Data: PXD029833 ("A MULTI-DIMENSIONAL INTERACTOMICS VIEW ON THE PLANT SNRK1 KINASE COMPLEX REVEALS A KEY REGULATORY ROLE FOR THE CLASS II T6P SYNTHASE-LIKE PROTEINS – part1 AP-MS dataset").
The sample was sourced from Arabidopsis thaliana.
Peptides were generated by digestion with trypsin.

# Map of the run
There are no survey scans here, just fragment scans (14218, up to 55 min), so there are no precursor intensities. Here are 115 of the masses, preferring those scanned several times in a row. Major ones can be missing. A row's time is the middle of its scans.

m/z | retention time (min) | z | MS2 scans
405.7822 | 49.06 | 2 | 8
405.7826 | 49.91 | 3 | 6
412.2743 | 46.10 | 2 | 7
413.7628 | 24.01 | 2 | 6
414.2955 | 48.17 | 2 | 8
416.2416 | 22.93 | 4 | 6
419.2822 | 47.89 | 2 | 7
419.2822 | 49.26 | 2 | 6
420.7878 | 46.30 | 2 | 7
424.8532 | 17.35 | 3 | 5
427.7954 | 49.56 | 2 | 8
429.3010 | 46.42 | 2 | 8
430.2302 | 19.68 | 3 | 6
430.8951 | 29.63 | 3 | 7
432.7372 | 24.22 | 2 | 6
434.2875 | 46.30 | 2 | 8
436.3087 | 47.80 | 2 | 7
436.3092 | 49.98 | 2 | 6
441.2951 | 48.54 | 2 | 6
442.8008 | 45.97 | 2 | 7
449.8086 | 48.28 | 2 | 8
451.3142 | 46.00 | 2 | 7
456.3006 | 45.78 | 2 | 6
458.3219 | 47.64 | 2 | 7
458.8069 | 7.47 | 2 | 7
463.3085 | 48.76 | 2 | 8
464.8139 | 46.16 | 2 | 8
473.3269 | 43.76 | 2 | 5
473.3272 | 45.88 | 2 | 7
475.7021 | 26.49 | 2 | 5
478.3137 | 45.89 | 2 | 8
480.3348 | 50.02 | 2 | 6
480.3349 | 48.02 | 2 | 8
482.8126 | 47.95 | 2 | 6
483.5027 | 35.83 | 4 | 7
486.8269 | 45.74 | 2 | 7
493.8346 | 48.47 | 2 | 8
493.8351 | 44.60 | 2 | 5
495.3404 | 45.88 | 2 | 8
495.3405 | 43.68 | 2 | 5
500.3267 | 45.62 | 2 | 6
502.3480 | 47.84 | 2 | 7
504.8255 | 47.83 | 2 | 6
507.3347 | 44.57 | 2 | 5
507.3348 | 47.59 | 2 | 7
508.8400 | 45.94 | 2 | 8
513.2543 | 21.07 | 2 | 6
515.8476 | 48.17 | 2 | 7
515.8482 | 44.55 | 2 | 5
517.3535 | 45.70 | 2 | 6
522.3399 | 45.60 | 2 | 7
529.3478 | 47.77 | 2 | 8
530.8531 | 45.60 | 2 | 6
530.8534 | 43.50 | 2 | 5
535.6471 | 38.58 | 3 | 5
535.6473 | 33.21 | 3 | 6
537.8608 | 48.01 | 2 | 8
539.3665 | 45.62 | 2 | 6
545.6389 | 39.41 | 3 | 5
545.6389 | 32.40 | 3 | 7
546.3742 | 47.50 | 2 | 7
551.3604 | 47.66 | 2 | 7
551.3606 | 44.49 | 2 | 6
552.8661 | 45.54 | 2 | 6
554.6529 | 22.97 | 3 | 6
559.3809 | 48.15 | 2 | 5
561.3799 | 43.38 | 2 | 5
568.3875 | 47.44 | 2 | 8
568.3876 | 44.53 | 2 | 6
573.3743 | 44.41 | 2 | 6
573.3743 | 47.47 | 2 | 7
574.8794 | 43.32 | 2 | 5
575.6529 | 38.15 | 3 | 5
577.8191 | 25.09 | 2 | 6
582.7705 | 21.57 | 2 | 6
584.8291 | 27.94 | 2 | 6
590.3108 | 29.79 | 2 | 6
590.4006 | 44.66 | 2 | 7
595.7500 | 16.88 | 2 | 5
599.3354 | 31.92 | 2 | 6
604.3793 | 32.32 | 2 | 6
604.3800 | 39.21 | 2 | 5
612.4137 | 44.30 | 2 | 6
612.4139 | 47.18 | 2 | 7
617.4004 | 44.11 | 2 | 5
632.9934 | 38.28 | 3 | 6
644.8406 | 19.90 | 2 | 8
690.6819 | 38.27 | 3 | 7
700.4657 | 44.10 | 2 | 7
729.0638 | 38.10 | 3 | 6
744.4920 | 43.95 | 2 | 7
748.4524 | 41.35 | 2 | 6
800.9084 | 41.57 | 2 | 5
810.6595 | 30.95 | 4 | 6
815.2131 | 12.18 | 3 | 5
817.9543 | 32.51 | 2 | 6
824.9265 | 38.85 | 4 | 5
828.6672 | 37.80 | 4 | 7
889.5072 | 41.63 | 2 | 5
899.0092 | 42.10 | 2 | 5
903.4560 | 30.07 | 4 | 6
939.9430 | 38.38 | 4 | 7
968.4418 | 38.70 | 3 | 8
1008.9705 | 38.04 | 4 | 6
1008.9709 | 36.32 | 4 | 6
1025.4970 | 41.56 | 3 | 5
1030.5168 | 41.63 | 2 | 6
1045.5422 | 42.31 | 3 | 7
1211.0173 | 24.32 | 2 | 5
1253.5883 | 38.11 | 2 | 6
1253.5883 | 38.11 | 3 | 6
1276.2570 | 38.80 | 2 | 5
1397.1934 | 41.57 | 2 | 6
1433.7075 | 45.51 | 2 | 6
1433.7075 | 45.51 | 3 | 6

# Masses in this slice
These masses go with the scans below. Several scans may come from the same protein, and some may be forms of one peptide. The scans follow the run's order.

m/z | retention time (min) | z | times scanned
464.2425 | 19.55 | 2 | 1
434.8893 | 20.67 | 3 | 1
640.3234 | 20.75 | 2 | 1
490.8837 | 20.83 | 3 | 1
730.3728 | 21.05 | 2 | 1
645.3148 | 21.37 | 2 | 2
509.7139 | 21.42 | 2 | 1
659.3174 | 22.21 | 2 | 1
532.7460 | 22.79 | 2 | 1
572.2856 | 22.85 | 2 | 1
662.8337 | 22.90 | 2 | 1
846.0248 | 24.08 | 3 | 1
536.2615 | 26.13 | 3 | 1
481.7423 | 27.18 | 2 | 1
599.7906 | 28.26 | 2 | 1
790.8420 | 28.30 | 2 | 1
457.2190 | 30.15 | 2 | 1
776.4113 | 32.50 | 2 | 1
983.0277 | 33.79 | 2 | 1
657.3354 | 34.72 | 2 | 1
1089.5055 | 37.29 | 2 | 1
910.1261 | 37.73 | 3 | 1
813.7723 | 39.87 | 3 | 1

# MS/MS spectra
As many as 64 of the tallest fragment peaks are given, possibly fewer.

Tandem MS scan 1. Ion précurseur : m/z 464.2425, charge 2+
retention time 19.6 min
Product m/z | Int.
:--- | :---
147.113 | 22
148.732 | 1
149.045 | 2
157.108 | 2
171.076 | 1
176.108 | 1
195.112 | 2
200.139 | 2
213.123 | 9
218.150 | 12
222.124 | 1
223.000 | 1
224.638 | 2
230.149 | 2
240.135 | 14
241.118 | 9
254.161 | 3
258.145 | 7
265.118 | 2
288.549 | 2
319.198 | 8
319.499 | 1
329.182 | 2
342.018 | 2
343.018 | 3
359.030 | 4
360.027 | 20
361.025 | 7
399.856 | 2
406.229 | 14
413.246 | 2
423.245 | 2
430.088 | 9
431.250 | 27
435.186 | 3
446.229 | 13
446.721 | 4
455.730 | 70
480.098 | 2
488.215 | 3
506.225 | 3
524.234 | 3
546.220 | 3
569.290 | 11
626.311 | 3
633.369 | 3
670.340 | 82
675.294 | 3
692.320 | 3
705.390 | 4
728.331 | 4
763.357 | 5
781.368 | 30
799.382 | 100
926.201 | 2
Fragment ions: 147.11 = y1 +K, 218.15 = y2 +A, 319.20 = y3 +T, 406.23 = y4 +S, 569.29 = y5 +Y, 670.34 = y6 +T, 799.38 = y7 +E, 258.15 = b2 +KE, 781.37 = b7, 200.14 = y2-H2O, 240.14 = b2-H2O, 241.12 = b2-NH3, 692.32 = b6-H2O, 763.36 = b7-H2O, 230.15 = a2, 455.73 = parent-NH3++, 265.12 = int. TY
Interpretation: KETYSTAK - 99%

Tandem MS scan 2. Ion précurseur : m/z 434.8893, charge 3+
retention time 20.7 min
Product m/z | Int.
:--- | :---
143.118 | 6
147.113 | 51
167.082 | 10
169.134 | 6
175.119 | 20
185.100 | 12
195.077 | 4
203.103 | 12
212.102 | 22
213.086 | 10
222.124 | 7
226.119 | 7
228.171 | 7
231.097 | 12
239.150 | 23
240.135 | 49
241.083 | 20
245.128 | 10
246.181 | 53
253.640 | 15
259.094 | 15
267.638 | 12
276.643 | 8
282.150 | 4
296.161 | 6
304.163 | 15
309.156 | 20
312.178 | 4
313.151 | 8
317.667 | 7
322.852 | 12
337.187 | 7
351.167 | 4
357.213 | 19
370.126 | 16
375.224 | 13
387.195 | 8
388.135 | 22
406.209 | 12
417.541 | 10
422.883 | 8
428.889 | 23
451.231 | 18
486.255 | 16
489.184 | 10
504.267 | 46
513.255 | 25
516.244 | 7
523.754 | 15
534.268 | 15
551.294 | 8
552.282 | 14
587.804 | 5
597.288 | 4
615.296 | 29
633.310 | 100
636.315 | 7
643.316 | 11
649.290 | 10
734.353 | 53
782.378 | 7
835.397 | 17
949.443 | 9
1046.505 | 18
Fragment ions: 147.11 = y1 +K, 246.18 = y2 +V, 375.22 = y3 +E, 504.27 = y4 +E, 633.31 = y5 +E, 734.35 = y6 +T, 835.40 = y7 +T, 949.44 = y8 +N, 1046.51 = y9 +P, 523.75 = y9++, 587.80 = y10++ +K, 228.17 = y2-H2O, 357.21 = y3-H2O, 486.26 = y4-H2O, 615.30 = y5-H2O, 239.15 = b2-H2O, 240.14 = b2-NH3, 337.19 = b3-NH3, 451.23 = b4-NH3, 226.12 = b4-NH3++, 551.29 = b5-H2O, 552.28 = b5-NH3, 276.64 = b5-NH3++, 428.89 = parent-H2O+++, 203.10 = int. TT, 212.10 = int. PN, 213.09 = int. TE-H2O, 231.10 = int. TE, 241.08 = int. EE-H2O, 259.09 = int. EE, 313.15 = int. PNT, 370.13 = int. EEE-H2O, 388.14 = int. EEE, 489.18 = int. TEEE
Interpretation: QKPNTTEEEVK - 99%

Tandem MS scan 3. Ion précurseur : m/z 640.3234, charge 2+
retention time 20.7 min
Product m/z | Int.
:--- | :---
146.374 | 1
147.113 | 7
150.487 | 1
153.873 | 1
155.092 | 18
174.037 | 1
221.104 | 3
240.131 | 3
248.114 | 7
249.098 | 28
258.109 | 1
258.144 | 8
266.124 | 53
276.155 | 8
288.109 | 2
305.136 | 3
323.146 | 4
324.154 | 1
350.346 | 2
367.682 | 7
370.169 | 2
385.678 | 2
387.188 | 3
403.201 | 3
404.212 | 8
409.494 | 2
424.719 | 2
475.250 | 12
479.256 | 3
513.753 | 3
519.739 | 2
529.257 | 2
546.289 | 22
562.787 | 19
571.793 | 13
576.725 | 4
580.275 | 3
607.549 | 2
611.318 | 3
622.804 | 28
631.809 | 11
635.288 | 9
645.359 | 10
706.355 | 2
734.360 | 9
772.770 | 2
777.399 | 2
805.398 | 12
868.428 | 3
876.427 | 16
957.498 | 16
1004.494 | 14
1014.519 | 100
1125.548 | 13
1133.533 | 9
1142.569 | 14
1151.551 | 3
Fragment ions: 147.11 = y1 +K, 276.16 = y2 +E, 404.21 = y3 +Q, 475.25 = y4 +A, 546.29 = y5 +A, 645.36 = y6 +V, 957.50 = y9 +PSQ, 479.26 = y9++, 1014.52 = y10 +G, 1142.57 = y11 +Q, 571.79 = y11++, 266.12 = b2 +HQ, 323.15 = b3 +G, 635.29 = b6 +PSQ, 734.36 = b7 +V, 367.68 = b7++, 805.40 = b8 +A, 403.20 = b8++, 876.43 = b9 +A, 1004.49 = b10 +Q, 1133.53 = b11 +E, 258.14 = y2-H2O, 387.19 = y3-NH3, 529.26 = y5-NH3, 1125.55 = y11-NH3, 562.79 = y11-H2O++, 248.11 = b2-H2O, 249.10 = b2-NH3, 305.14 = b3-H2O, 777.40 = a8, 631.81 = parent-NH3++, 258.11 = int. QE, 370.17 = int. QGPS
Interpretation: HQGPSQVAAQEK - 99%

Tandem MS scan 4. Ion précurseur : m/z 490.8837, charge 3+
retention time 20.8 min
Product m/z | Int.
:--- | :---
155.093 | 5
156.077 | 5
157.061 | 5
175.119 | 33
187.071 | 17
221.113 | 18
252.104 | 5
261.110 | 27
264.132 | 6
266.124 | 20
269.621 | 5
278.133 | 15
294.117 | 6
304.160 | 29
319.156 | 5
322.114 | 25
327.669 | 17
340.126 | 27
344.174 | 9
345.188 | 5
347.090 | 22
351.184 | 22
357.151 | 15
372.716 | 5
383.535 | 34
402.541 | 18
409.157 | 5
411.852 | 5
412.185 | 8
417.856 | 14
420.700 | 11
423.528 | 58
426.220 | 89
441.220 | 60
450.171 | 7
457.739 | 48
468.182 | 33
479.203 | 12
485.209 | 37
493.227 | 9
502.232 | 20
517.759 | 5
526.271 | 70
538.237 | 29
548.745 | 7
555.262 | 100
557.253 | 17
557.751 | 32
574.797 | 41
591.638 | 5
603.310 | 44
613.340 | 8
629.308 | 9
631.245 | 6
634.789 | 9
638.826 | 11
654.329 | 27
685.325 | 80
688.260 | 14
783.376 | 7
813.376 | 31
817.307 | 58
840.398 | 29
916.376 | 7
Fragment ions: 175.12 = y1 +R, 304.16 = y2 +E, 441.22 = y3 +H, 221.11 = y3++, 555.26 = y4 +N, 278.13 = y4++, 654.33 = y5 +V, 327.67 = y5++, 783.38 = y6 +E, 840.40 = y7 +G, 420.70 = y7++, 502.23 = y8++ +Y, 634.79 = y10++ +HQ, 423.53 = y10+++, 340.13 = b3 +SDH, 468.18 = b4 +Q, 631.25 = b5 +Y, 688.26 = b6 +G, 817.31 = b7 +E, 409.16 = b7++, 916.38 = b8 +V, 538.24 = y4-NH3, 269.62 = y4-NH3++, 319.16 = y5-NH3++, 412.19 = y7-NH3++, 493.23 = y8-H2O++, 557.25 = y9-H2O++, 557.75 = y9-NH3++, 322.11 = b3-H2O, 450.17 = b4-H2O, 485.21 = parent-NH3+++, 187.07 = int. GE, 266.12 = int. HQ
Interpretation: SDHQYGEVNHER - 99%

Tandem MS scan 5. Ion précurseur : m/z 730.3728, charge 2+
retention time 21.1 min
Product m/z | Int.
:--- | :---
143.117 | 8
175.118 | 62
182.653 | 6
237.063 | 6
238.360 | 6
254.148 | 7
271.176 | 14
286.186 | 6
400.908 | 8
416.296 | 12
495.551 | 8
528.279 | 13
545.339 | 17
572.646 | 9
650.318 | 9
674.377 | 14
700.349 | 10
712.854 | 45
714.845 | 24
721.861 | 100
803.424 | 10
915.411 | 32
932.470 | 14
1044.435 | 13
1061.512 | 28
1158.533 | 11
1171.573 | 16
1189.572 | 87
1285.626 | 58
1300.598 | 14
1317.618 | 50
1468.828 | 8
Fragment ions: 175.12 = y1 +R, 416.30 = y3 +LK, 545.34 = y4 +E, 674.38 = y5 +E, 803.42 = y6 +E, 932.47 = y7 +E, 1061.51 = y8 +E, 1189.57 = y9 +Q, 1317.62 = y10 +Q, 271.18 = b2 +K[Methyl]Q, 528.28 = b4 +QE, 915.41 = b7 +EEE, 1044.44 = b8 +E, 1285.63 = b10 +LK, 286.19 = y2-NH3, 1171.57 = y9-H2O, 1300.60 = y10-NH3, 650.32 = y10-H2O++, 254.15 = b2-NH3, 721.86 = parent-NH3++
Interpretation: K[Methyl]QQEEEEELKR - 90%

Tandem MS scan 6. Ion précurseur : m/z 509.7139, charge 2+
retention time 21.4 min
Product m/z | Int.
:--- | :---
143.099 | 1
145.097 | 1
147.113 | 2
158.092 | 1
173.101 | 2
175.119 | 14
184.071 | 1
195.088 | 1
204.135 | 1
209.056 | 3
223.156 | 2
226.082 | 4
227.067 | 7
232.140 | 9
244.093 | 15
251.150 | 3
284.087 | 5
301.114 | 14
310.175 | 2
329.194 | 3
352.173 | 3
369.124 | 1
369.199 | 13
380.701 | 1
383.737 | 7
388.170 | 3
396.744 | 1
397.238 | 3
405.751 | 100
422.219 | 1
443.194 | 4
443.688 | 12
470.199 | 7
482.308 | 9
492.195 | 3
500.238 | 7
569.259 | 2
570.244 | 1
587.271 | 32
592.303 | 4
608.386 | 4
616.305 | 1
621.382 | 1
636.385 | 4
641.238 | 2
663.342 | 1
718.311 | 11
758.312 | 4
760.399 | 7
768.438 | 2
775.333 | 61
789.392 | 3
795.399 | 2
Fragment ions: 175.12 = y1 +R, 232.14 = y2 +G, 369.20 = y3 +H, 500.24 = y4 +M, 587.27 = y5 +S, 718.31 = y6 +M, 775.33 = y7 +G, 388.17 = y7++, 244.09 = b2 +DQ, 301.11 = b3 +G, 158.09 = y1-NH3, 352.17 = y3-NH3, 569.26 = y5-H2O, 570.24 = y5-NH3, 758.31 = y7-NH3, 443.19 = y8-H2O++, 443.69 = y8-NH3++, 226.08 = b2-H2O, 227.07 = b2-NH3, 284.09 = b3-NH3, 195.09 = int. HG
Interpretation: DQGMSMHGR - 99%

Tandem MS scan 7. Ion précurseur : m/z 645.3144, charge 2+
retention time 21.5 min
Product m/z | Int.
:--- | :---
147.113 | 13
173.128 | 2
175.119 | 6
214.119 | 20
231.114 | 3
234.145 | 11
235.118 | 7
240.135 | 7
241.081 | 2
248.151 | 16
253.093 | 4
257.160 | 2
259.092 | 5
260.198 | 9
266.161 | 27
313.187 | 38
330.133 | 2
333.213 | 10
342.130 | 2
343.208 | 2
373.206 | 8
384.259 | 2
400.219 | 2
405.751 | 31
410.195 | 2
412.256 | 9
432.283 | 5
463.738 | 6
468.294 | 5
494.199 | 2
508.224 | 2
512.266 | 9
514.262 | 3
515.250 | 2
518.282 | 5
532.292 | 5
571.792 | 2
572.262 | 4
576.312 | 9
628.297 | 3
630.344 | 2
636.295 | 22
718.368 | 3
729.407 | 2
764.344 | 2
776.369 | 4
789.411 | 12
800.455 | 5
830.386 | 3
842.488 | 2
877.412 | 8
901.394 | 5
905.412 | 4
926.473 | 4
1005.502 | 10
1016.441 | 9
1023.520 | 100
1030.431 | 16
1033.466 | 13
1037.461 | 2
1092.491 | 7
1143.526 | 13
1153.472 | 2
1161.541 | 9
Fragment ions: 147.11 = y1 +K, 260.20 = y2 +L, 518.28 = y4 +EE, 776.37 = y6 +EE, 905.41 = y7 +E, 1033.47 = y8 +Q, 1161.54 = y9 +Q, 257.16 = b2 +KQ, 514.26 = b4 +QE, 901.39 = b7 +EEE, 1030.43 = b8 +E, 1143.53 = b9 +L, 572.26 = b9++, 1016.44 = y8-NH3, 508.22 = y8-H2O++, 240.14 = b2-NH3
Interpretation: KQQEEEEELK - 99%

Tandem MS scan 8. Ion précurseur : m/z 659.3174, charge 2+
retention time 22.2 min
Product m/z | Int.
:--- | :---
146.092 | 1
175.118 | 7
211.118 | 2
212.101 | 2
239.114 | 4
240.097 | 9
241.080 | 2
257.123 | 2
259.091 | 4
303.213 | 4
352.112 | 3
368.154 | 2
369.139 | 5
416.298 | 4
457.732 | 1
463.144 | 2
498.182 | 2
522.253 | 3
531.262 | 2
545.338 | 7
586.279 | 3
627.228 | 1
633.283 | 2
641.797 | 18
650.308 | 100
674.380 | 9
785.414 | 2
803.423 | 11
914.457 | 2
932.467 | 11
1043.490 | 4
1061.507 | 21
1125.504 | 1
Against scan 5, this peptide measures about 142.11 Da lighter. Shared peaks include scan 5's y1, y3, y4, y5, y6, y7 and y8.
Fragment ions: 175.12 = y1 +R, 303.21 = y2 +K, 416.30 = y3 +L, 545.34 = y4 +E, 674.38 = y5 +E, 803.42 = y6 +E, 932.47 = y7 +E, 1061.51 = y8 +E, 531.26 = y8++, 257.12 = b2 +QQ, 785.41 = y6-H2O, 914.46 = y7-H2O, 457.73 = y7-H2O++, 1043.49 = y8-H2O, 522.25 = y8-H2O++, 586.28 = y9-H2O++, 239.11 = b2-H2O, 240.10 = b2-NH3, 368.15 = b3-H2O, 369.14 = b3-NH3, 498.18 = b4-NH3, 627.23 = b5-NH3, 1125.50 = b9-H2O, 650.31 = parent-H2O++, 241.08 = int. EE-H2O, 259.09 = int. EE
Interpretation: QQEEEEELKR - 99%

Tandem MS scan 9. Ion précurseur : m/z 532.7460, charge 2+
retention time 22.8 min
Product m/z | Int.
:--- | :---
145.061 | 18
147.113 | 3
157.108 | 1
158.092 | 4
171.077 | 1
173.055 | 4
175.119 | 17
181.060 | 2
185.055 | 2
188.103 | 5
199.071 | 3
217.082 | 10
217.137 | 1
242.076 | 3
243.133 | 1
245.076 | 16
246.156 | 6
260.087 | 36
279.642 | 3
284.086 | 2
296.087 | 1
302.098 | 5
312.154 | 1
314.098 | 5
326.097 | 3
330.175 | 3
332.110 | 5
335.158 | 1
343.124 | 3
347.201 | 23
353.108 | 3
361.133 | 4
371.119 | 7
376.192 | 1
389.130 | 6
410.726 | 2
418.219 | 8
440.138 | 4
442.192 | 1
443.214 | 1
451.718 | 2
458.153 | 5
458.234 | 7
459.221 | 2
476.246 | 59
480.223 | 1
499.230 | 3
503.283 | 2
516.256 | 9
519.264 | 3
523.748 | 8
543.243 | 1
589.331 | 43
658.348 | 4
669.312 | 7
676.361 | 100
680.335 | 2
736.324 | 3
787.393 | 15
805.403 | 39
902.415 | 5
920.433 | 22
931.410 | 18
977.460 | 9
Fragment ions: 175.12 = y1 +R, 246.16 = y2 +A, 347.20 = y3 +T, 476.25 = y4 +E, 589.33 = y5 +I, 676.36 = y6 +S, 805.40 = y7 +E, 920.43 = y8 +D, 977.46 = y9 +G, 145.06 = b2 +SG, 260.09 = b3 +D, 389.13 = b4 +E, 157.11 = y1-H2O, 158.09 = y1-NH3, 330.18 = y3-NH3, 458.23 = y4-H2O, 459.22 = y4-NH3, 658.35 = y6-H2O, 787.39 = y7-H2O, 902.42 = y8-H2O, 451.72 = y8-H2O++, 480.22 = y9-H2O++, 242.08 = b3-H2O, 371.12 = b4-H2O, 458.15 = b5-H2O, 361.13 = a4, 173.06 = int. GD, 199.07 = int. ES-H2O, 217.08 = int. ES, 243.13 = int. IE, 245.08 = int. DE, 284.09 = int. GDE-H2O, 302.10 = int. GDE, 314.10 = int. DES-H2O, 332.11 = int. DES
Interpretation: SGDESIETAR - 99%

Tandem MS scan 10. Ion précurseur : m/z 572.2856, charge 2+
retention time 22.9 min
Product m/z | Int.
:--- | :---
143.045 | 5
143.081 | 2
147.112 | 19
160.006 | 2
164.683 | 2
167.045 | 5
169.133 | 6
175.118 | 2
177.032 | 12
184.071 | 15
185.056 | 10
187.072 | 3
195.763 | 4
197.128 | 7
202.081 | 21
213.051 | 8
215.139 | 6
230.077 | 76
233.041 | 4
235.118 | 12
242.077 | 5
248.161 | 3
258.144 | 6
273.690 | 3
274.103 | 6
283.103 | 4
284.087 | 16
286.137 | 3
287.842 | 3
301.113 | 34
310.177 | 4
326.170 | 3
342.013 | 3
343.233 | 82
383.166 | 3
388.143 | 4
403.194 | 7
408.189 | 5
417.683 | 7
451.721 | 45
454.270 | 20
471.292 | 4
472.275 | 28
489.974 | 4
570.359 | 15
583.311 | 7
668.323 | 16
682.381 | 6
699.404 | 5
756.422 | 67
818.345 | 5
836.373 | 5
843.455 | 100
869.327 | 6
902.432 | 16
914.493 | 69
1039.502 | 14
Fragment ions: 147.11 = y1 +K, 343.23 = y3 +PV, 471.29 = y4 +Q, 570.36 = y5 +V, 699.40 = y6 +E, 756.42 = y7 +G, 843.46 = y8 +S, 914.49 = y9 +A, 230.08 = b2 +ND, 301.11 = b3 +A, 388.14 = b4 +S, 682.38 = y6-NH3, 213.05 = b2-NH3, 283.10 = b3-H2O, 284.09 = b3-NH3, 202.08 = a2, 169.13 = int. PV-CO, 187.07 = int. DA, 197.13 = int. PV, 274.10 = int. DAS, 286.14 = int. GEV
Interpretation: NDASGEVQPVK - 99%

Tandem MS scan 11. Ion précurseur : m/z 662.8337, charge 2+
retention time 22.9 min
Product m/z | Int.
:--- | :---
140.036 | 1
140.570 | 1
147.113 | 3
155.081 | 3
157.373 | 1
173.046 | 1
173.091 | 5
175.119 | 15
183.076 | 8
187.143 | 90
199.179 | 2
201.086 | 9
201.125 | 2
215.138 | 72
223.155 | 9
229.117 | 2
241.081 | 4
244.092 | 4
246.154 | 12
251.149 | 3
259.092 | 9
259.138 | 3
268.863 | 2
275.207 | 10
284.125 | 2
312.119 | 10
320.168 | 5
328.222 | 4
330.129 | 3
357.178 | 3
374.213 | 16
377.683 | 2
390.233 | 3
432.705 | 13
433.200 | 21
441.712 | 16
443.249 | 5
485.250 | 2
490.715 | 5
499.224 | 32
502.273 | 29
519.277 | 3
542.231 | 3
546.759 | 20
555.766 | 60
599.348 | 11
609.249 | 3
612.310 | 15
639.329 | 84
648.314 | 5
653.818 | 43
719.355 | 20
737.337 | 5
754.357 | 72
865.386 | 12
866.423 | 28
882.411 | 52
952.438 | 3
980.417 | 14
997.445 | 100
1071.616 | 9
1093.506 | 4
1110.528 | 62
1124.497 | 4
Fragment ions: 175.12 = y1 +R, 246.15 = y2 +A, 374.21 = y3 +Q, 502.27 = y4 +Q, 639.33 = y5 +H, 320.17 = y5++, 754.36 = y6 +N[Deamidated], 377.68 = y6++, 882.41 = y7 +Q, 441.71 = y7++, 997.45 = y8 +D, 499.22 = y8++, 1110.53 = y9 +I, 555.77 = y9++, 612.31 = y10++ +L, 215.14 = b2 +TL, 328.22 = b3 +I, 443.25 = b4 +D, 485.25 = y4-NH3, 737.34 = y6-NH3, 865.39 = y7-NH3, 433.20 = y7-NH3++, 980.42 = y8-NH3, 490.72 = y8-NH3++, 1093.51 = y9-NH3, 546.76 = y9-H2O++, 187.14 = a2, 653.82 = parent-H2O++, 229.12 = int. ID, 244.09 = int. DQ, 357.18 = int. IDQ
Interpretation: TLIDQN[Deamidated]HQQAR - 99%

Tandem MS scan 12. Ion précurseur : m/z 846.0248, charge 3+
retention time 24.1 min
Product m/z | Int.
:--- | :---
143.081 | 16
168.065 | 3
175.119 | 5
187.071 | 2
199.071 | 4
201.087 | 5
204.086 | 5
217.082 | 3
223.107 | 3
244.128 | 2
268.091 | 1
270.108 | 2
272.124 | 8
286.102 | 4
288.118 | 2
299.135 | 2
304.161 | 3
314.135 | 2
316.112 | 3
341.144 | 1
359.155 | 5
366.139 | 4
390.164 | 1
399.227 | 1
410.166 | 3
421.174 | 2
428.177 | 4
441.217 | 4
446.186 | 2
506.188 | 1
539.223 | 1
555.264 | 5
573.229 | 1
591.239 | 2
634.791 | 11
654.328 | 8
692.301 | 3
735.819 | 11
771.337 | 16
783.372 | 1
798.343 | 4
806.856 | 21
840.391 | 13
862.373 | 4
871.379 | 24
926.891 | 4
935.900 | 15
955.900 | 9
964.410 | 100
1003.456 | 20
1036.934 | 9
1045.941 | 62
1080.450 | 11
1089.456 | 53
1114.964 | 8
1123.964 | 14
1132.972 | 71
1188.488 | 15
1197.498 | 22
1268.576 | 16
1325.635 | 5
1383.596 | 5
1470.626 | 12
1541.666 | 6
Against scan 4, this peptide measures about 1065.42 Da heavier. Recurring here: that scan's y1, y2, y3, y4, y5, y6, y7 and y10++.
Fragment ions: 175.12 = y1 +R, 304.16 = y2 +E, 441.22 = y3 +H, 555.26 = y4 +N, 654.33 = y5 +V, 783.37 = y6 +E, 840.39 = y7 +G, 1003.46 = y8 +Y, 1268.58 = y10 +HQ, 634.79 = y10++, 1383.60 = y11 +D, 692.30 = y11++, 1470.63 = y12 +S, 735.82 = y12++, 1541.67 = y13 +A, 771.34 = y13++, 806.86 = y14++ +A, 871.38 = y15++ +E, 935.90 = y16++ +E, 964.41 = y17++ +G, 1045.94 = y18++ +Y, 1089.46 = y19++ +S, 1132.97 = y20++ +S, 1197.50 = y21++ +E, 143.08 = b2 +AA, 272.12 = b3 +E, 359.16 = b4 +S, 446.19 = b5 +S, 798.34 = y14-NH3++, 862.37 = y15-H2O++, 926.89 = y16-H2O++, 955.90 = y17-NH3++, 1036.93 = y18-H2O++, 1080.45 = y19-H2O++, 1123.96 = y20-H2O++, 1188.49 = y21-H2O++, 341.14 = b4-H2O, 428.18 = b5-H2O, 591.24 = b6-H2O, 244.13 = a3, 187.07 = int. GE, 199.07 = int. ES-H2O, 201.09 = int. AE, 217.08 = int. ES, 270.11 = int. AES-H2O, 288.12 = int. AES, 316.11 = int. GEE
Interpretation: AAESSYGEEAASDHQYGEVNHER - 99%

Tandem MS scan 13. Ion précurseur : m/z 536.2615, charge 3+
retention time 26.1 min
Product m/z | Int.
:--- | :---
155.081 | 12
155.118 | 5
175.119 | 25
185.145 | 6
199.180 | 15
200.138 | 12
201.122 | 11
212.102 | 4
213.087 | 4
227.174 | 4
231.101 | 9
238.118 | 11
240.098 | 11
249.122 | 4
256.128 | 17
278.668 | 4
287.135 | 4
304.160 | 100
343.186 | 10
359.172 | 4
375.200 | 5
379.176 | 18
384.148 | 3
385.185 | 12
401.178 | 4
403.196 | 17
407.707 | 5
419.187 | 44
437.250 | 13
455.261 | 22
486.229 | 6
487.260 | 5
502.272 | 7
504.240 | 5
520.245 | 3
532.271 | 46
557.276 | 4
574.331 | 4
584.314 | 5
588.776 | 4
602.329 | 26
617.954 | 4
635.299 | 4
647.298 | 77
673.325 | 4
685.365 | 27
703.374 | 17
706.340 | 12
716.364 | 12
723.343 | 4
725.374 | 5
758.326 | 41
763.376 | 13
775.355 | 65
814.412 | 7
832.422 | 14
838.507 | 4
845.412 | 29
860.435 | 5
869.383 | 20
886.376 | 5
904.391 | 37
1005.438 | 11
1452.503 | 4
Fragment ions: 175.12 = y1 +R, 304.16 = y2 +E, 419.19 = y3 +D, 532.27 = y4 +L, 647.30 = y5 +D, 775.36 = y6 +Q, 904.39 = y7 +E, 1005.44 = y8 +T, 200.14 = b2 +KA, 455.26 = b5 +PGT, 602.33 = b6 +F, 703.37 = b7 +T, 832.42 = b8 +E, 287.14 = y2-NH3, 401.18 = y3-H2O, 758.33 = y6-NH3, 379.18 = y6-H2O++, 886.38 = y7-H2O, 437.25 = b5-H2O, 584.31 = b6-H2O, 685.37 = b7-H2O, 343.19 = b7-H2O++, 814.41 = b8-H2O, 407.71 = b8-H2O++, 574.33 = a6, 155.08 = int. PG, 238.12 = int. PGT-H2O, 249.12 = int. TF, 256.13 = int. PGT, 403.20 = int. PGTF, 504.24 = int. PGTFT
Interpretation: KAPGTFTEQDLDER - 99%

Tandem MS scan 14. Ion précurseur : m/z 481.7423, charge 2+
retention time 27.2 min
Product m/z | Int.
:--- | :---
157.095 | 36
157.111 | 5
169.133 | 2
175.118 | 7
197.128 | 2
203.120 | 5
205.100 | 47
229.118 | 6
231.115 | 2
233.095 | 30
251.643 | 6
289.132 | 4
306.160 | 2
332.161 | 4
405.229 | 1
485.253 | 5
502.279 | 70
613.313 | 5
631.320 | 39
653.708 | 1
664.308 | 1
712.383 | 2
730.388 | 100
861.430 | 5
Fragment ions: 175.12 = y1 +R, 306.16 = y2 +M, 405.23 = y3 +V, 502.28 = y4 +P, 251.64 = y4++, 631.32 = y5 +E, 730.39 = y6 +V, 861.43 = y7 +M, 233.10 = b2 +TM, 332.16 = b3 +V, 289.13 = y2-NH3, 485.25 = y4-NH3, 613.31 = y5-H2O, 712.38 = y6-H2O, 205.10 = a2, 169.13 = int. PV-CO, 197.13 = int. PV, 203.12 = int. MV-CO, 229.12 = int. VE, 231.12 = int. MV
Interpretation: TMVEPVMR - 99%

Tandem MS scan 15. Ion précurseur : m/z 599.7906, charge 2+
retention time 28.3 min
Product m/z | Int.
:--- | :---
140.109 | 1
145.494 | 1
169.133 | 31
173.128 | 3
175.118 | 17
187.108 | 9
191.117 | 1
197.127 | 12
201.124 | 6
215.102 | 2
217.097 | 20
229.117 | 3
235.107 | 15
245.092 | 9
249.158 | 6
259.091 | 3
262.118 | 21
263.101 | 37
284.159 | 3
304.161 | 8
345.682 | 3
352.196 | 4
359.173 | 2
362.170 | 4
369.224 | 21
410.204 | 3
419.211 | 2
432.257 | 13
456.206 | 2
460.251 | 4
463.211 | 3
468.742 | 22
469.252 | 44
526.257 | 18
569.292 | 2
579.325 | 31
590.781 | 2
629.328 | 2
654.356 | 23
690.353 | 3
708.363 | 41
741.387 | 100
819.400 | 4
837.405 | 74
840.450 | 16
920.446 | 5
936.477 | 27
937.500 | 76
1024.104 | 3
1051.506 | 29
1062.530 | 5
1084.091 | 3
Fragment ions: 175.12 = y1 +R, 304.16 = y2 +E, 432.26 = y3 +K, 579.33 = y4 +F, 708.36 = y5 +E, 837.41 = y6 +E, 419.21 = y6++, 936.48 = y7 +V, 468.74 = y7++, 1051.51 = y8 +D, 526.26 = y8++, 263.10 = b2 +FD, 362.17 = b3 +V, 690.35 = y5-H2O, 345.68 = y5-H2O++, 819.40 = y6-H2O, 410.20 = y6-H2O++, 245.09 = b2-H2O, 235.11 = a2, 590.78 = parent-H2O++, 187.11 = int. DV-CO, 201.12 = int. VE-CO, 215.10 = int. DV, 229.12 = int. VE, 259.09 = int. EE
Interpretation: FDVEEFKER - 99%

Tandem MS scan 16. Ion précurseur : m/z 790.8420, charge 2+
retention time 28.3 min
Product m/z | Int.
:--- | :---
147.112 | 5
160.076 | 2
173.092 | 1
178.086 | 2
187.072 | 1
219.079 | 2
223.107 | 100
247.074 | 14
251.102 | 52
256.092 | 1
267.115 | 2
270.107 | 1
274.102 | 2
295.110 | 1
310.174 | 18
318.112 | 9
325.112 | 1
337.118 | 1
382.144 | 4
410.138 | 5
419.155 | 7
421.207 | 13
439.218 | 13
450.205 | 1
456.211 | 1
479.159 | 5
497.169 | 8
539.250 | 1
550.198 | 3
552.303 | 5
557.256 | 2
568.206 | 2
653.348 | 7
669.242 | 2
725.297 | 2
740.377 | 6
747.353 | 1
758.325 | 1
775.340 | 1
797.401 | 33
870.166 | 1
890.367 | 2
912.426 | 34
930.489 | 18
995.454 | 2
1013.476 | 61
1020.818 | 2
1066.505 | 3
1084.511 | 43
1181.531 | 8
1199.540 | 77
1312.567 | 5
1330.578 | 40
Fragment ions: 147.11 = y1 +K, 310.17 = y2 +Y, 439.22 = y3 +E, 552.30 = y4 +I, 653.35 = y5 +T, 740.38 = y6 +S, 797.40 = y7 +G, 912.43 = y8 +D, 1013.48 = y9 +T, 1084.51 = y10 +A, 1199.54 = y11 +D, 1330.58 = y12 +M, 251.10 = b2 +SY, 382.14 = b3 +M, 497.17 = b4 +D, 568.21 = b5 +A, 421.21 = y3-H2O, 1066.51 = y10-H2O, 1181.53 = y11-H2O, 1312.57 = y12-H2O, 479.16 = b4-H2O, 550.20 = b5-H2O, 223.11 = a2, 173.09 = int. AT, 187.07 = int. DA, 219.08 = int. MD-CO, 247.07 = int. MD, 256.09 = int. TDG-H2O, 267.12 = int. YM-CO, 274.10 = int. TDG, 295.11 = int. YM, 318.11 = int. MDA, 410.14 = int. YMD, 419.16 = int. MDAT
Interpretation: SYMDATDGSTIEYK - 99%

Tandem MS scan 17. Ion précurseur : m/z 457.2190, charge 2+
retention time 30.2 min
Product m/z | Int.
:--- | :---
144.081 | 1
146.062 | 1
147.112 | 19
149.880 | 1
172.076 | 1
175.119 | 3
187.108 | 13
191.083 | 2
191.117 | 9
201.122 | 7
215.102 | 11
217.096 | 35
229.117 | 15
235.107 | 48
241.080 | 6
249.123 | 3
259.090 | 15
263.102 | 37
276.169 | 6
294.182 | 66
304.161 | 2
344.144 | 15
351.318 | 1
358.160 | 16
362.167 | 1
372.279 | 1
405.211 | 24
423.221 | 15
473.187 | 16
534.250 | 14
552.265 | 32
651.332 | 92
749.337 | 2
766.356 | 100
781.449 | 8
Against scan 15, the neutral mass is about 285.14 Da lighter. Recurring here: that scan's b2 and b3. Shifted by that mass: that scan's y3 to 147.11 (y1 here), y4 to 294.18 (y2 here), y5 to 423.22 (y3 here), y6 to 552.27 (y4 here), y7 to 651.33 (y5 here).
Fragment ions: 147.11 = y1 +K, 294.18 = y2 +F, 423.22 = y3 +E, 552.27 = y4 +E, 651.33 = y5 +V, 766.36 = y6 +D, 263.10 = b2 +FD, 362.17 = b3 +V, 276.17 = y2-H2O, 405.21 = y3-H2O, 534.25 = y4-H2O, 749.34 = y6-NH3, 235.11 = a2, 187.11 = int. DV-CO, 201.12 = int. VE-CO, 215.10 = int. DV, 229.12 = int. VE, 241.08 = int. EE-H2O, 259.09 = int. EE, 344.14 = int. DVE, 358.16 = int. VEE, 473.19 = int. DVEE
Interpretation: FDVEEFK - 99%

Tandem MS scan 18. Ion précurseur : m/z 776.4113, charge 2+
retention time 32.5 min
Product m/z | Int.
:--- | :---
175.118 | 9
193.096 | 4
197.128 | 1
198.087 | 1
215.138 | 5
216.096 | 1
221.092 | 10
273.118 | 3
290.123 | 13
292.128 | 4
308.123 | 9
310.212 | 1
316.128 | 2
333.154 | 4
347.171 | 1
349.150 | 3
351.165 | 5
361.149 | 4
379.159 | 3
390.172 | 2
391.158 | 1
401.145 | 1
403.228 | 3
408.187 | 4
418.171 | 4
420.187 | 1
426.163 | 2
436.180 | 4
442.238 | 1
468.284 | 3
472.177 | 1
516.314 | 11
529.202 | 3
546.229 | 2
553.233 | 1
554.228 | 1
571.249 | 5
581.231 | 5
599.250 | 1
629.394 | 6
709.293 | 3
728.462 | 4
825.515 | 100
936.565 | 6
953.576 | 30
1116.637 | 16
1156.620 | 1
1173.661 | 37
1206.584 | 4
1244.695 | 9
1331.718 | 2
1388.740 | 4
Fragment ions: 175.12 = y1 +R, 403.23 = y3 +ID, 516.31 = y4 +L, 629.39 = y5 +I, 728.46 = y6 +V, 825.52 = y7 +P, 953.58 = y8 +Q, 1116.64 = y9 +Y, 1173.66 = y10 +G, 1244.70 = y11 +A, 1331.72 = y12 +S, 1388.74 = y13 +G, 221.09 = b2 +YG, 308.12 = b3 +S, 379.16 = b4 +A, 436.18 = b5 +G, 273.12 = y2-NH3, 468.28 = y8-H2O++, 361.15 = b4-H2O, 418.17 = b5-H2O, 581.23 = b6-H2O, 709.29 = b7-H2O, 193.10 = a2, 351.17 = a4, 408.19 = a5, 197.13 = int. PV, 198.09 = int. GSA-H2O, 216.10 = int. GSA, 292.13 = int. YQ, 310.21 = int. PVI, 349.15 = int. GYQ, 420.19 = int. AGYQ
Interpretation: YGSAGYQPVILIDR - 99%

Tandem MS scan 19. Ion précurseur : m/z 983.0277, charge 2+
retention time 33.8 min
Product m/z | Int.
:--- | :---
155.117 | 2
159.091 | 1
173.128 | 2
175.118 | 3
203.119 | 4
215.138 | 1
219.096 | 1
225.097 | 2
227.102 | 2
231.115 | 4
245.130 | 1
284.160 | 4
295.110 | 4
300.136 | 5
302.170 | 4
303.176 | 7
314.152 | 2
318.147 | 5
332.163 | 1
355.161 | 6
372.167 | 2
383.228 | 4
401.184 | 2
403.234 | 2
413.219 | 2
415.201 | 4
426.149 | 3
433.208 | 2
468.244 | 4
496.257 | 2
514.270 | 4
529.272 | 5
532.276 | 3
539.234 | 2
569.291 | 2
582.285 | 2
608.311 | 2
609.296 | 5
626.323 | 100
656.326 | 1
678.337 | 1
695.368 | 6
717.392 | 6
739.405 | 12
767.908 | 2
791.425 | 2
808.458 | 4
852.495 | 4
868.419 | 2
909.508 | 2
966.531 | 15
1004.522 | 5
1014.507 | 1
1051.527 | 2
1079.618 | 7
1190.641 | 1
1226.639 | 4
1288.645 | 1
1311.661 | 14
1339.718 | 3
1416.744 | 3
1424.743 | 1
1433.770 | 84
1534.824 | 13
Fragment ions: 175.12 = y1 +R, 303.18 = y2 +Q, 529.27 = y4 +PE, 626.32 = y5 +P, 739.41 = y6 +L, 852.50 = y7 +L, 966.53 = y8 +N, 1079.62 = y9 +I, 1433.77 = y12 +PEQ, 717.39 = y12++, 1534.82 = y13 +T, 767.91 = y13++, 231.12 = b2 +VM, 318.15 = b3 +S, 532.28 = b5 +LT, 1226.64 = b11, 1339.72 = b12 +L, 608.31 = y5-H2O, 609.30 = y5-NH3, 1190.64 = y10-NH3, 1416.74 = y12-NH3, 300.14 = b3-H2O, 413.22 = b4-H2O, 514.27 = b5-H2O, 868.42 = b8-H2O, 203.12 = a2, 215.14 = int. LT, 227.10 = int. PE, 284.16 = int. SLT-H2O, 302.17 = int. SLT, 314.15 = int. MSL-H2O, 332.16 = int. MSL, 355.16 = int. PEQ, 433.21 = int. MSLT, 468.24 = int. PEQI, 582.29 = int. PEQIN, 695.37 = int. PEQINL
Interpretation: VMSLTPEQINLLPPEQR - 99%

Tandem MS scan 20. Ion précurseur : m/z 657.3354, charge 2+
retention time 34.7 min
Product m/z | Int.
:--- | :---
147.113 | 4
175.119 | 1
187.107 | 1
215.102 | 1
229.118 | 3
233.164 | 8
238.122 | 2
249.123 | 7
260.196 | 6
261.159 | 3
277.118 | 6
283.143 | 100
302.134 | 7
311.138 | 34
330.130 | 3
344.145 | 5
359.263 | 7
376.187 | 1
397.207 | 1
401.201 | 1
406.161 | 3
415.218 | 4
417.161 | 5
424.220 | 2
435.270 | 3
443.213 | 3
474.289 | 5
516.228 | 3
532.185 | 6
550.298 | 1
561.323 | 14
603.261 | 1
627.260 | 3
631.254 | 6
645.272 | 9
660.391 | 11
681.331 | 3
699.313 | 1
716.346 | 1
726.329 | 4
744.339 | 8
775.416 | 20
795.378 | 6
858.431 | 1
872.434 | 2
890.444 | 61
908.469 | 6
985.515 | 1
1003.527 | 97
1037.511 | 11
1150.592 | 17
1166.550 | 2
Fragment ions: 147.11 = y1 +K, 260.20 = y2 +L, 359.26 = y3 +V, 474.29 = y4 +D, 561.32 = y5 +S, 660.39 = y6 +V, 775.42 = y7 +D, 890.44 = y8 +D, 1003.53 = y9 +L, 1150.59 = y10 +F, 311.14 = b2 +YF, 424.22 = b3 +L, 872.43 = y8-H2O, 985.52 = y9-H2O, 283.14 = a2, 187.11 = int. VS, 215.10 = int. DV, 229.12 = int. LD, 233.16 = int. FL-CO, 261.16 = int. FL, 302.13 = int. DVS, 330.13 = int. DDV, 344.15 = int. LDD, 376.19 = int. FLD, 401.20 = int. VSDV, 415.22 = int. SDVL, 417.16 = int. DDVS, 443.21 = int. LDDV
Interpretation: YFLDDVSDVLK - 99%
Probable second peptide in the scan: FEELNMDLFR [z=2] - 175.12 = y1, 277.12 = b2, 406.16 = b3, 435.27 = y3, 550.30 = y4, 795.38 = y6, 1037.51 = y8, 1166.55 = y9

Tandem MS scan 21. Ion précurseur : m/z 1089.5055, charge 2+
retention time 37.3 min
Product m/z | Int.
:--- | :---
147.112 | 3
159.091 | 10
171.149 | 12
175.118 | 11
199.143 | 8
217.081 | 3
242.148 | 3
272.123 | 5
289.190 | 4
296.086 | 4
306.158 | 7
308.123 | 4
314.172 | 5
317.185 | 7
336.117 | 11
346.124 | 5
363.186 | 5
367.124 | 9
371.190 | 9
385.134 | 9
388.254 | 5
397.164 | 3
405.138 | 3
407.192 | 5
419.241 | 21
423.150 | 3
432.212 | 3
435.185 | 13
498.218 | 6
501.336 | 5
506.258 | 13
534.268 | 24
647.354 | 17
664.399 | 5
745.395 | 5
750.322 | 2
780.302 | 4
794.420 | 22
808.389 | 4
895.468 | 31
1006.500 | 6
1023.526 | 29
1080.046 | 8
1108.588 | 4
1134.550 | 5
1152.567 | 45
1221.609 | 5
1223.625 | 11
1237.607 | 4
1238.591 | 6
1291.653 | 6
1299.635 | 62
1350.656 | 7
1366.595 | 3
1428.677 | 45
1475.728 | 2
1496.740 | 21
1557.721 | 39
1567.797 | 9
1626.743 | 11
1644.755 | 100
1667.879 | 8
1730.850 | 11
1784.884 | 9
Fragment ions: 175.12 = y1 +R, 306.16 = y2 +M, 419.24 = y3 +L, 534.27 = y4 +D, 647.35 = y5 +L, 794.42 = y6 +F, 895.47 = y7 +T, 1023.53 = y8 +Q, 1152.57 = y9 +E, 1299.64 = y10 +F, 1428.68 = y11 +E, 1557.72 = y12 +E, 199.14 = b2 +VV, 314.17 = b3 +D, 371.19 = b4 +G, 750.32 = b7 +YSE, 1006.50 = y8-NH3, 1134.55 = y9-H2O, 171.15 = a2, 217.08 = int. SE, 272.12 = int. VDG, 308.12 = int. GYS, 336.12 = int. DGY, 346.12 = int. SEE, 423.15 = int. DGYS, 435.19 = int. VDGY
Interpretation: VVDGYSEEFEQTFLDLMR - 99%

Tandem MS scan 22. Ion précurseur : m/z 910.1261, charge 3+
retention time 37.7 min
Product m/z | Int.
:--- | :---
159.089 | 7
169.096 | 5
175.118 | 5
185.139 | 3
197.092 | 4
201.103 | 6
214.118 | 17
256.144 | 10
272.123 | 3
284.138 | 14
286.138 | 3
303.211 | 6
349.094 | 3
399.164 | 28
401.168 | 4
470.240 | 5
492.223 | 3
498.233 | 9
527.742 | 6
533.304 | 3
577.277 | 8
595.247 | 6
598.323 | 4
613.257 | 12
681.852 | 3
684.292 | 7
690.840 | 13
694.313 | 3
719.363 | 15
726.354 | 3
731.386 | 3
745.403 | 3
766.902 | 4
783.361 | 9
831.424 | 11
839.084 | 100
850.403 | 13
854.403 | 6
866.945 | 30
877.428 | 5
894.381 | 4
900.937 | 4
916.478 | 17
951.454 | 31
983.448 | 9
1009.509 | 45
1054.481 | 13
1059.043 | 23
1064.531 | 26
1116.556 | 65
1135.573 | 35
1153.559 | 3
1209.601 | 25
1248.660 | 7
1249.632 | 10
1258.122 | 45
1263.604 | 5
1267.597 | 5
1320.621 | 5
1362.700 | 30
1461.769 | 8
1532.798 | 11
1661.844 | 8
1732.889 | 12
Fragment ions: 175.12 = y1 +R, 303.21 = y2 +K, 533.30 = y4 +TE, 719.36 = y6 +GE, 850.40 = y7 +M, 951.45 = y8 +T, 1064.53 = y9 +L, 1135.57 = y10 +A, 1248.66 = y11 +L, 1362.70 = y12 +N, 681.85 = y12++, 1461.77 = y13 +V, 731.39 = y13++, 1532.80 = y14 +A, 766.90 = y14++, 1661.84 = y15 +E, 831.42 = y15++, 1732.89 = y16 +A, 866.95 = y16++, 916.48 = y17++ +V, 1009.51 = y19++ +DA, 1059.04 = y20++ +V, 1116.56 = y21++ +D, 1209.60 = y22++ +W, 1258.12 = y23++ +P, 839.08 = y23+++, 214.12 = b2 +VN, 1267.60 = b12, 197.09 = b2-NH3, 595.25 = b5-NH3, 694.31 = b6-NH3, 256.14 = int. PW-CO, 272.12 = int. AEA, 284.14 = int. PW, 286.14 = int. VDA, 399.16 = int. PWD, 498.23 = int. PWDV, 613.26 = int. PWDVD, 684.29 = int. PWDVDA, 159.09 = imm. W
Interpretation: VNPWDVDAVAEAVNLALTMGETEKR - 99%

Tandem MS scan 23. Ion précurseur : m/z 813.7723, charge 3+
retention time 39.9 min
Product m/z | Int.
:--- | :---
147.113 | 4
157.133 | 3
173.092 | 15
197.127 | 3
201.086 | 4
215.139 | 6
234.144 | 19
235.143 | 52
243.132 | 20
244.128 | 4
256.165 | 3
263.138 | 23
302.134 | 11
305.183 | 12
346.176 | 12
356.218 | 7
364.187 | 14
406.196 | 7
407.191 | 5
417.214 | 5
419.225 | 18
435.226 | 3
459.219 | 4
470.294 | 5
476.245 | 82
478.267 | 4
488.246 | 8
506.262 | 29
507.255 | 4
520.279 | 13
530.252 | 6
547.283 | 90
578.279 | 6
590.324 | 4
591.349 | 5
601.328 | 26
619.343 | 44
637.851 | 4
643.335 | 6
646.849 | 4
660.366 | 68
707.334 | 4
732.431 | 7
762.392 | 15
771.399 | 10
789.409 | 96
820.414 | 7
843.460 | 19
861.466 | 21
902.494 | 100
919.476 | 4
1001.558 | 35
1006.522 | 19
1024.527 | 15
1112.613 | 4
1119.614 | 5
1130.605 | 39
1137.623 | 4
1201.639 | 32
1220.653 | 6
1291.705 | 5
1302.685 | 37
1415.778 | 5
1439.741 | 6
Fragment ions: 147.11 = y1 +K, 234.14 = y2 +S, 305.18 = y3 +A, 419.23 = y4 +N, 476.25 = y5 +G, 547.28 = y6 +A, 660.37 = y7 +L, 789.41 = y8 +E, 902.49 = y9 +L, 1001.56 = y10 +V, 1130.61 = y11 +E, 1201.64 = y12 +A, 601.33 = y12++, 1302.69 = y13 +T, 1415.78 = y14 +L, 263.14 = b2 +VY, 364.19 = b3 +T, 435.23 = b4 +A, 506.26 = b5 +A, 619.34 = b6 +I, 732.43 = b7 +L, 861.47 = b8 +E, 1024.53 = b9 +Y, 1137.62 = b10 +L, 459.22 = y5-NH3, 530.25 = y6-NH3, 643.34 = y7-NH3, 771.40 = y8-H2O, 1112.61 = y11-H2O, 346.18 = b3-H2O, 417.21 = b4-H2O, 488.25 = b5-H2O, 843.46 = b8-H2O, 1006.52 = b9-H2O, 1119.61 = b10-H2O, 1220.65 = b11-H2O, 1291.71 = b12-H2O, 235.14 = a2, 478.27 = a5, 591.35 = a6, 173.09 = int. TA, 197.13 = int. LT-H2O, 201.09 = int. AE, 215.14 = int. LT, 243.13 = int. LE, 244.13 = int. TAA, 256.17 = int. AAI, 302.13 = int. TAE, 356.22 = int. ILE, 406.20 = int. LEY, 407.19 = int. YTAA
Interpretation: VYTAAILEYLTAEVLELAGNASK - 99%

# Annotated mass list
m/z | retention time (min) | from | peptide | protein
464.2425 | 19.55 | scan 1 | KETYSTAK | TPS9
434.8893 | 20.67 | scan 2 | QKPNTTEEEVK | hypothetical protein (A0A7G2ECG8)
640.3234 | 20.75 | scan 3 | HQGPSQVAAQEK | DJC72
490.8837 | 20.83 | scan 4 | SDHQYGEVNHER | hypothetical protein (A0A654GBI9)
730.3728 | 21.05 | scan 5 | K[Methyl]QQEEEEELKR | U1-type domain-containing protein (A0A384LKV1)
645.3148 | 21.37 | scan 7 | KQQEEEEELK | U1-type domain-containing protein (A0A384LKV1)
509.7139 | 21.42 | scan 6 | DQGMSMHGR | MOS1
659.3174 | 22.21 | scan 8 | QQEEEEELKR | U1-type domain-containing protein (A0A384LKV1)
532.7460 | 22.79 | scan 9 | SGDESIETAR | MOS1
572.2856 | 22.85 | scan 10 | NDASGEVQPVK | MOS1
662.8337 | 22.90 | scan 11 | TLIDQN[Deamidated]HQQAR | ESP1 (A0A178W8Y4)
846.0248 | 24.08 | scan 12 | AAESSYGEEAASDHQYGEVNHER | hypothetical protein (A0A654GBI9)
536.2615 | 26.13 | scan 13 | KAPGTFTEQDLDER | U1-type domain-containing protein (A0A384LKV1)
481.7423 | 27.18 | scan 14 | TMVEPVMR | TPS9
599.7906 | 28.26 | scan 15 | FDVEEFKER | U1-type domain-containing protein (A0A384LKV1)
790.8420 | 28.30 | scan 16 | SYMDATDGSTIEYK | TPS9
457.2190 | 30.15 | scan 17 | FDVEEFK | U1-type domain-containing protein (A0A384LKV1)
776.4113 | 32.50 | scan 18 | YGSAGYQPVILIDR | TPS9
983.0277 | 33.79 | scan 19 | VMSLTPEQINLLPPEQR | ESP1 (A0A178W8Y4)
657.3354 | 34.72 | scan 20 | YFLDDVSDVLK | TPS9
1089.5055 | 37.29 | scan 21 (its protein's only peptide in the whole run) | VVDGYSEEFEQTFLDLMR | KIN17 (rests on one peptide)
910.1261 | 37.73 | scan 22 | VNPWDVDAVAEAVNLALTMGETEKR | TPS9
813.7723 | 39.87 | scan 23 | VYTAAILEYLTAEVLELAGNASK | At1g52740

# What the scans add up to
- Scans 1, 14, 16, 18, 20 and 22: 6 peptides of Probable alpha,alpha-trehalose-phosphate synthase [UDP-forming] 9 (TPS9, Q9LRA7). These scans cover residues 391-398, 404-417, 494-518, 683-704 and 824-834 of its 867 residues.
- Scans 4 and 12: 2 peptides of hypothetical protein (At5g55670, A0A654GBI9). These scans cover residues 532-554 of its 710 residues.
- Scans 5, 7, 8, 13, 15 and 17: 6 peptides of U1-type domain-containing protein (At3g05760, A0A384LKV1). These scans cover residues 18-26, 136-149 and 152-162 of its 202 residues.
- Scans 6, 9 and 10: 3 peptides of Protein MODIFIER OF SNC1 1 (MOS1, Q9SB63). These scans cover residues 486-496, 883-892 and 1167-1175 of its 1412 residues.
- Scans 11 and 19: 2 peptides of ESP1 (AXX17_At1g68120, A0A178W8Y4). These scans cover residues 33-43 and 360-376 of its 388 residues.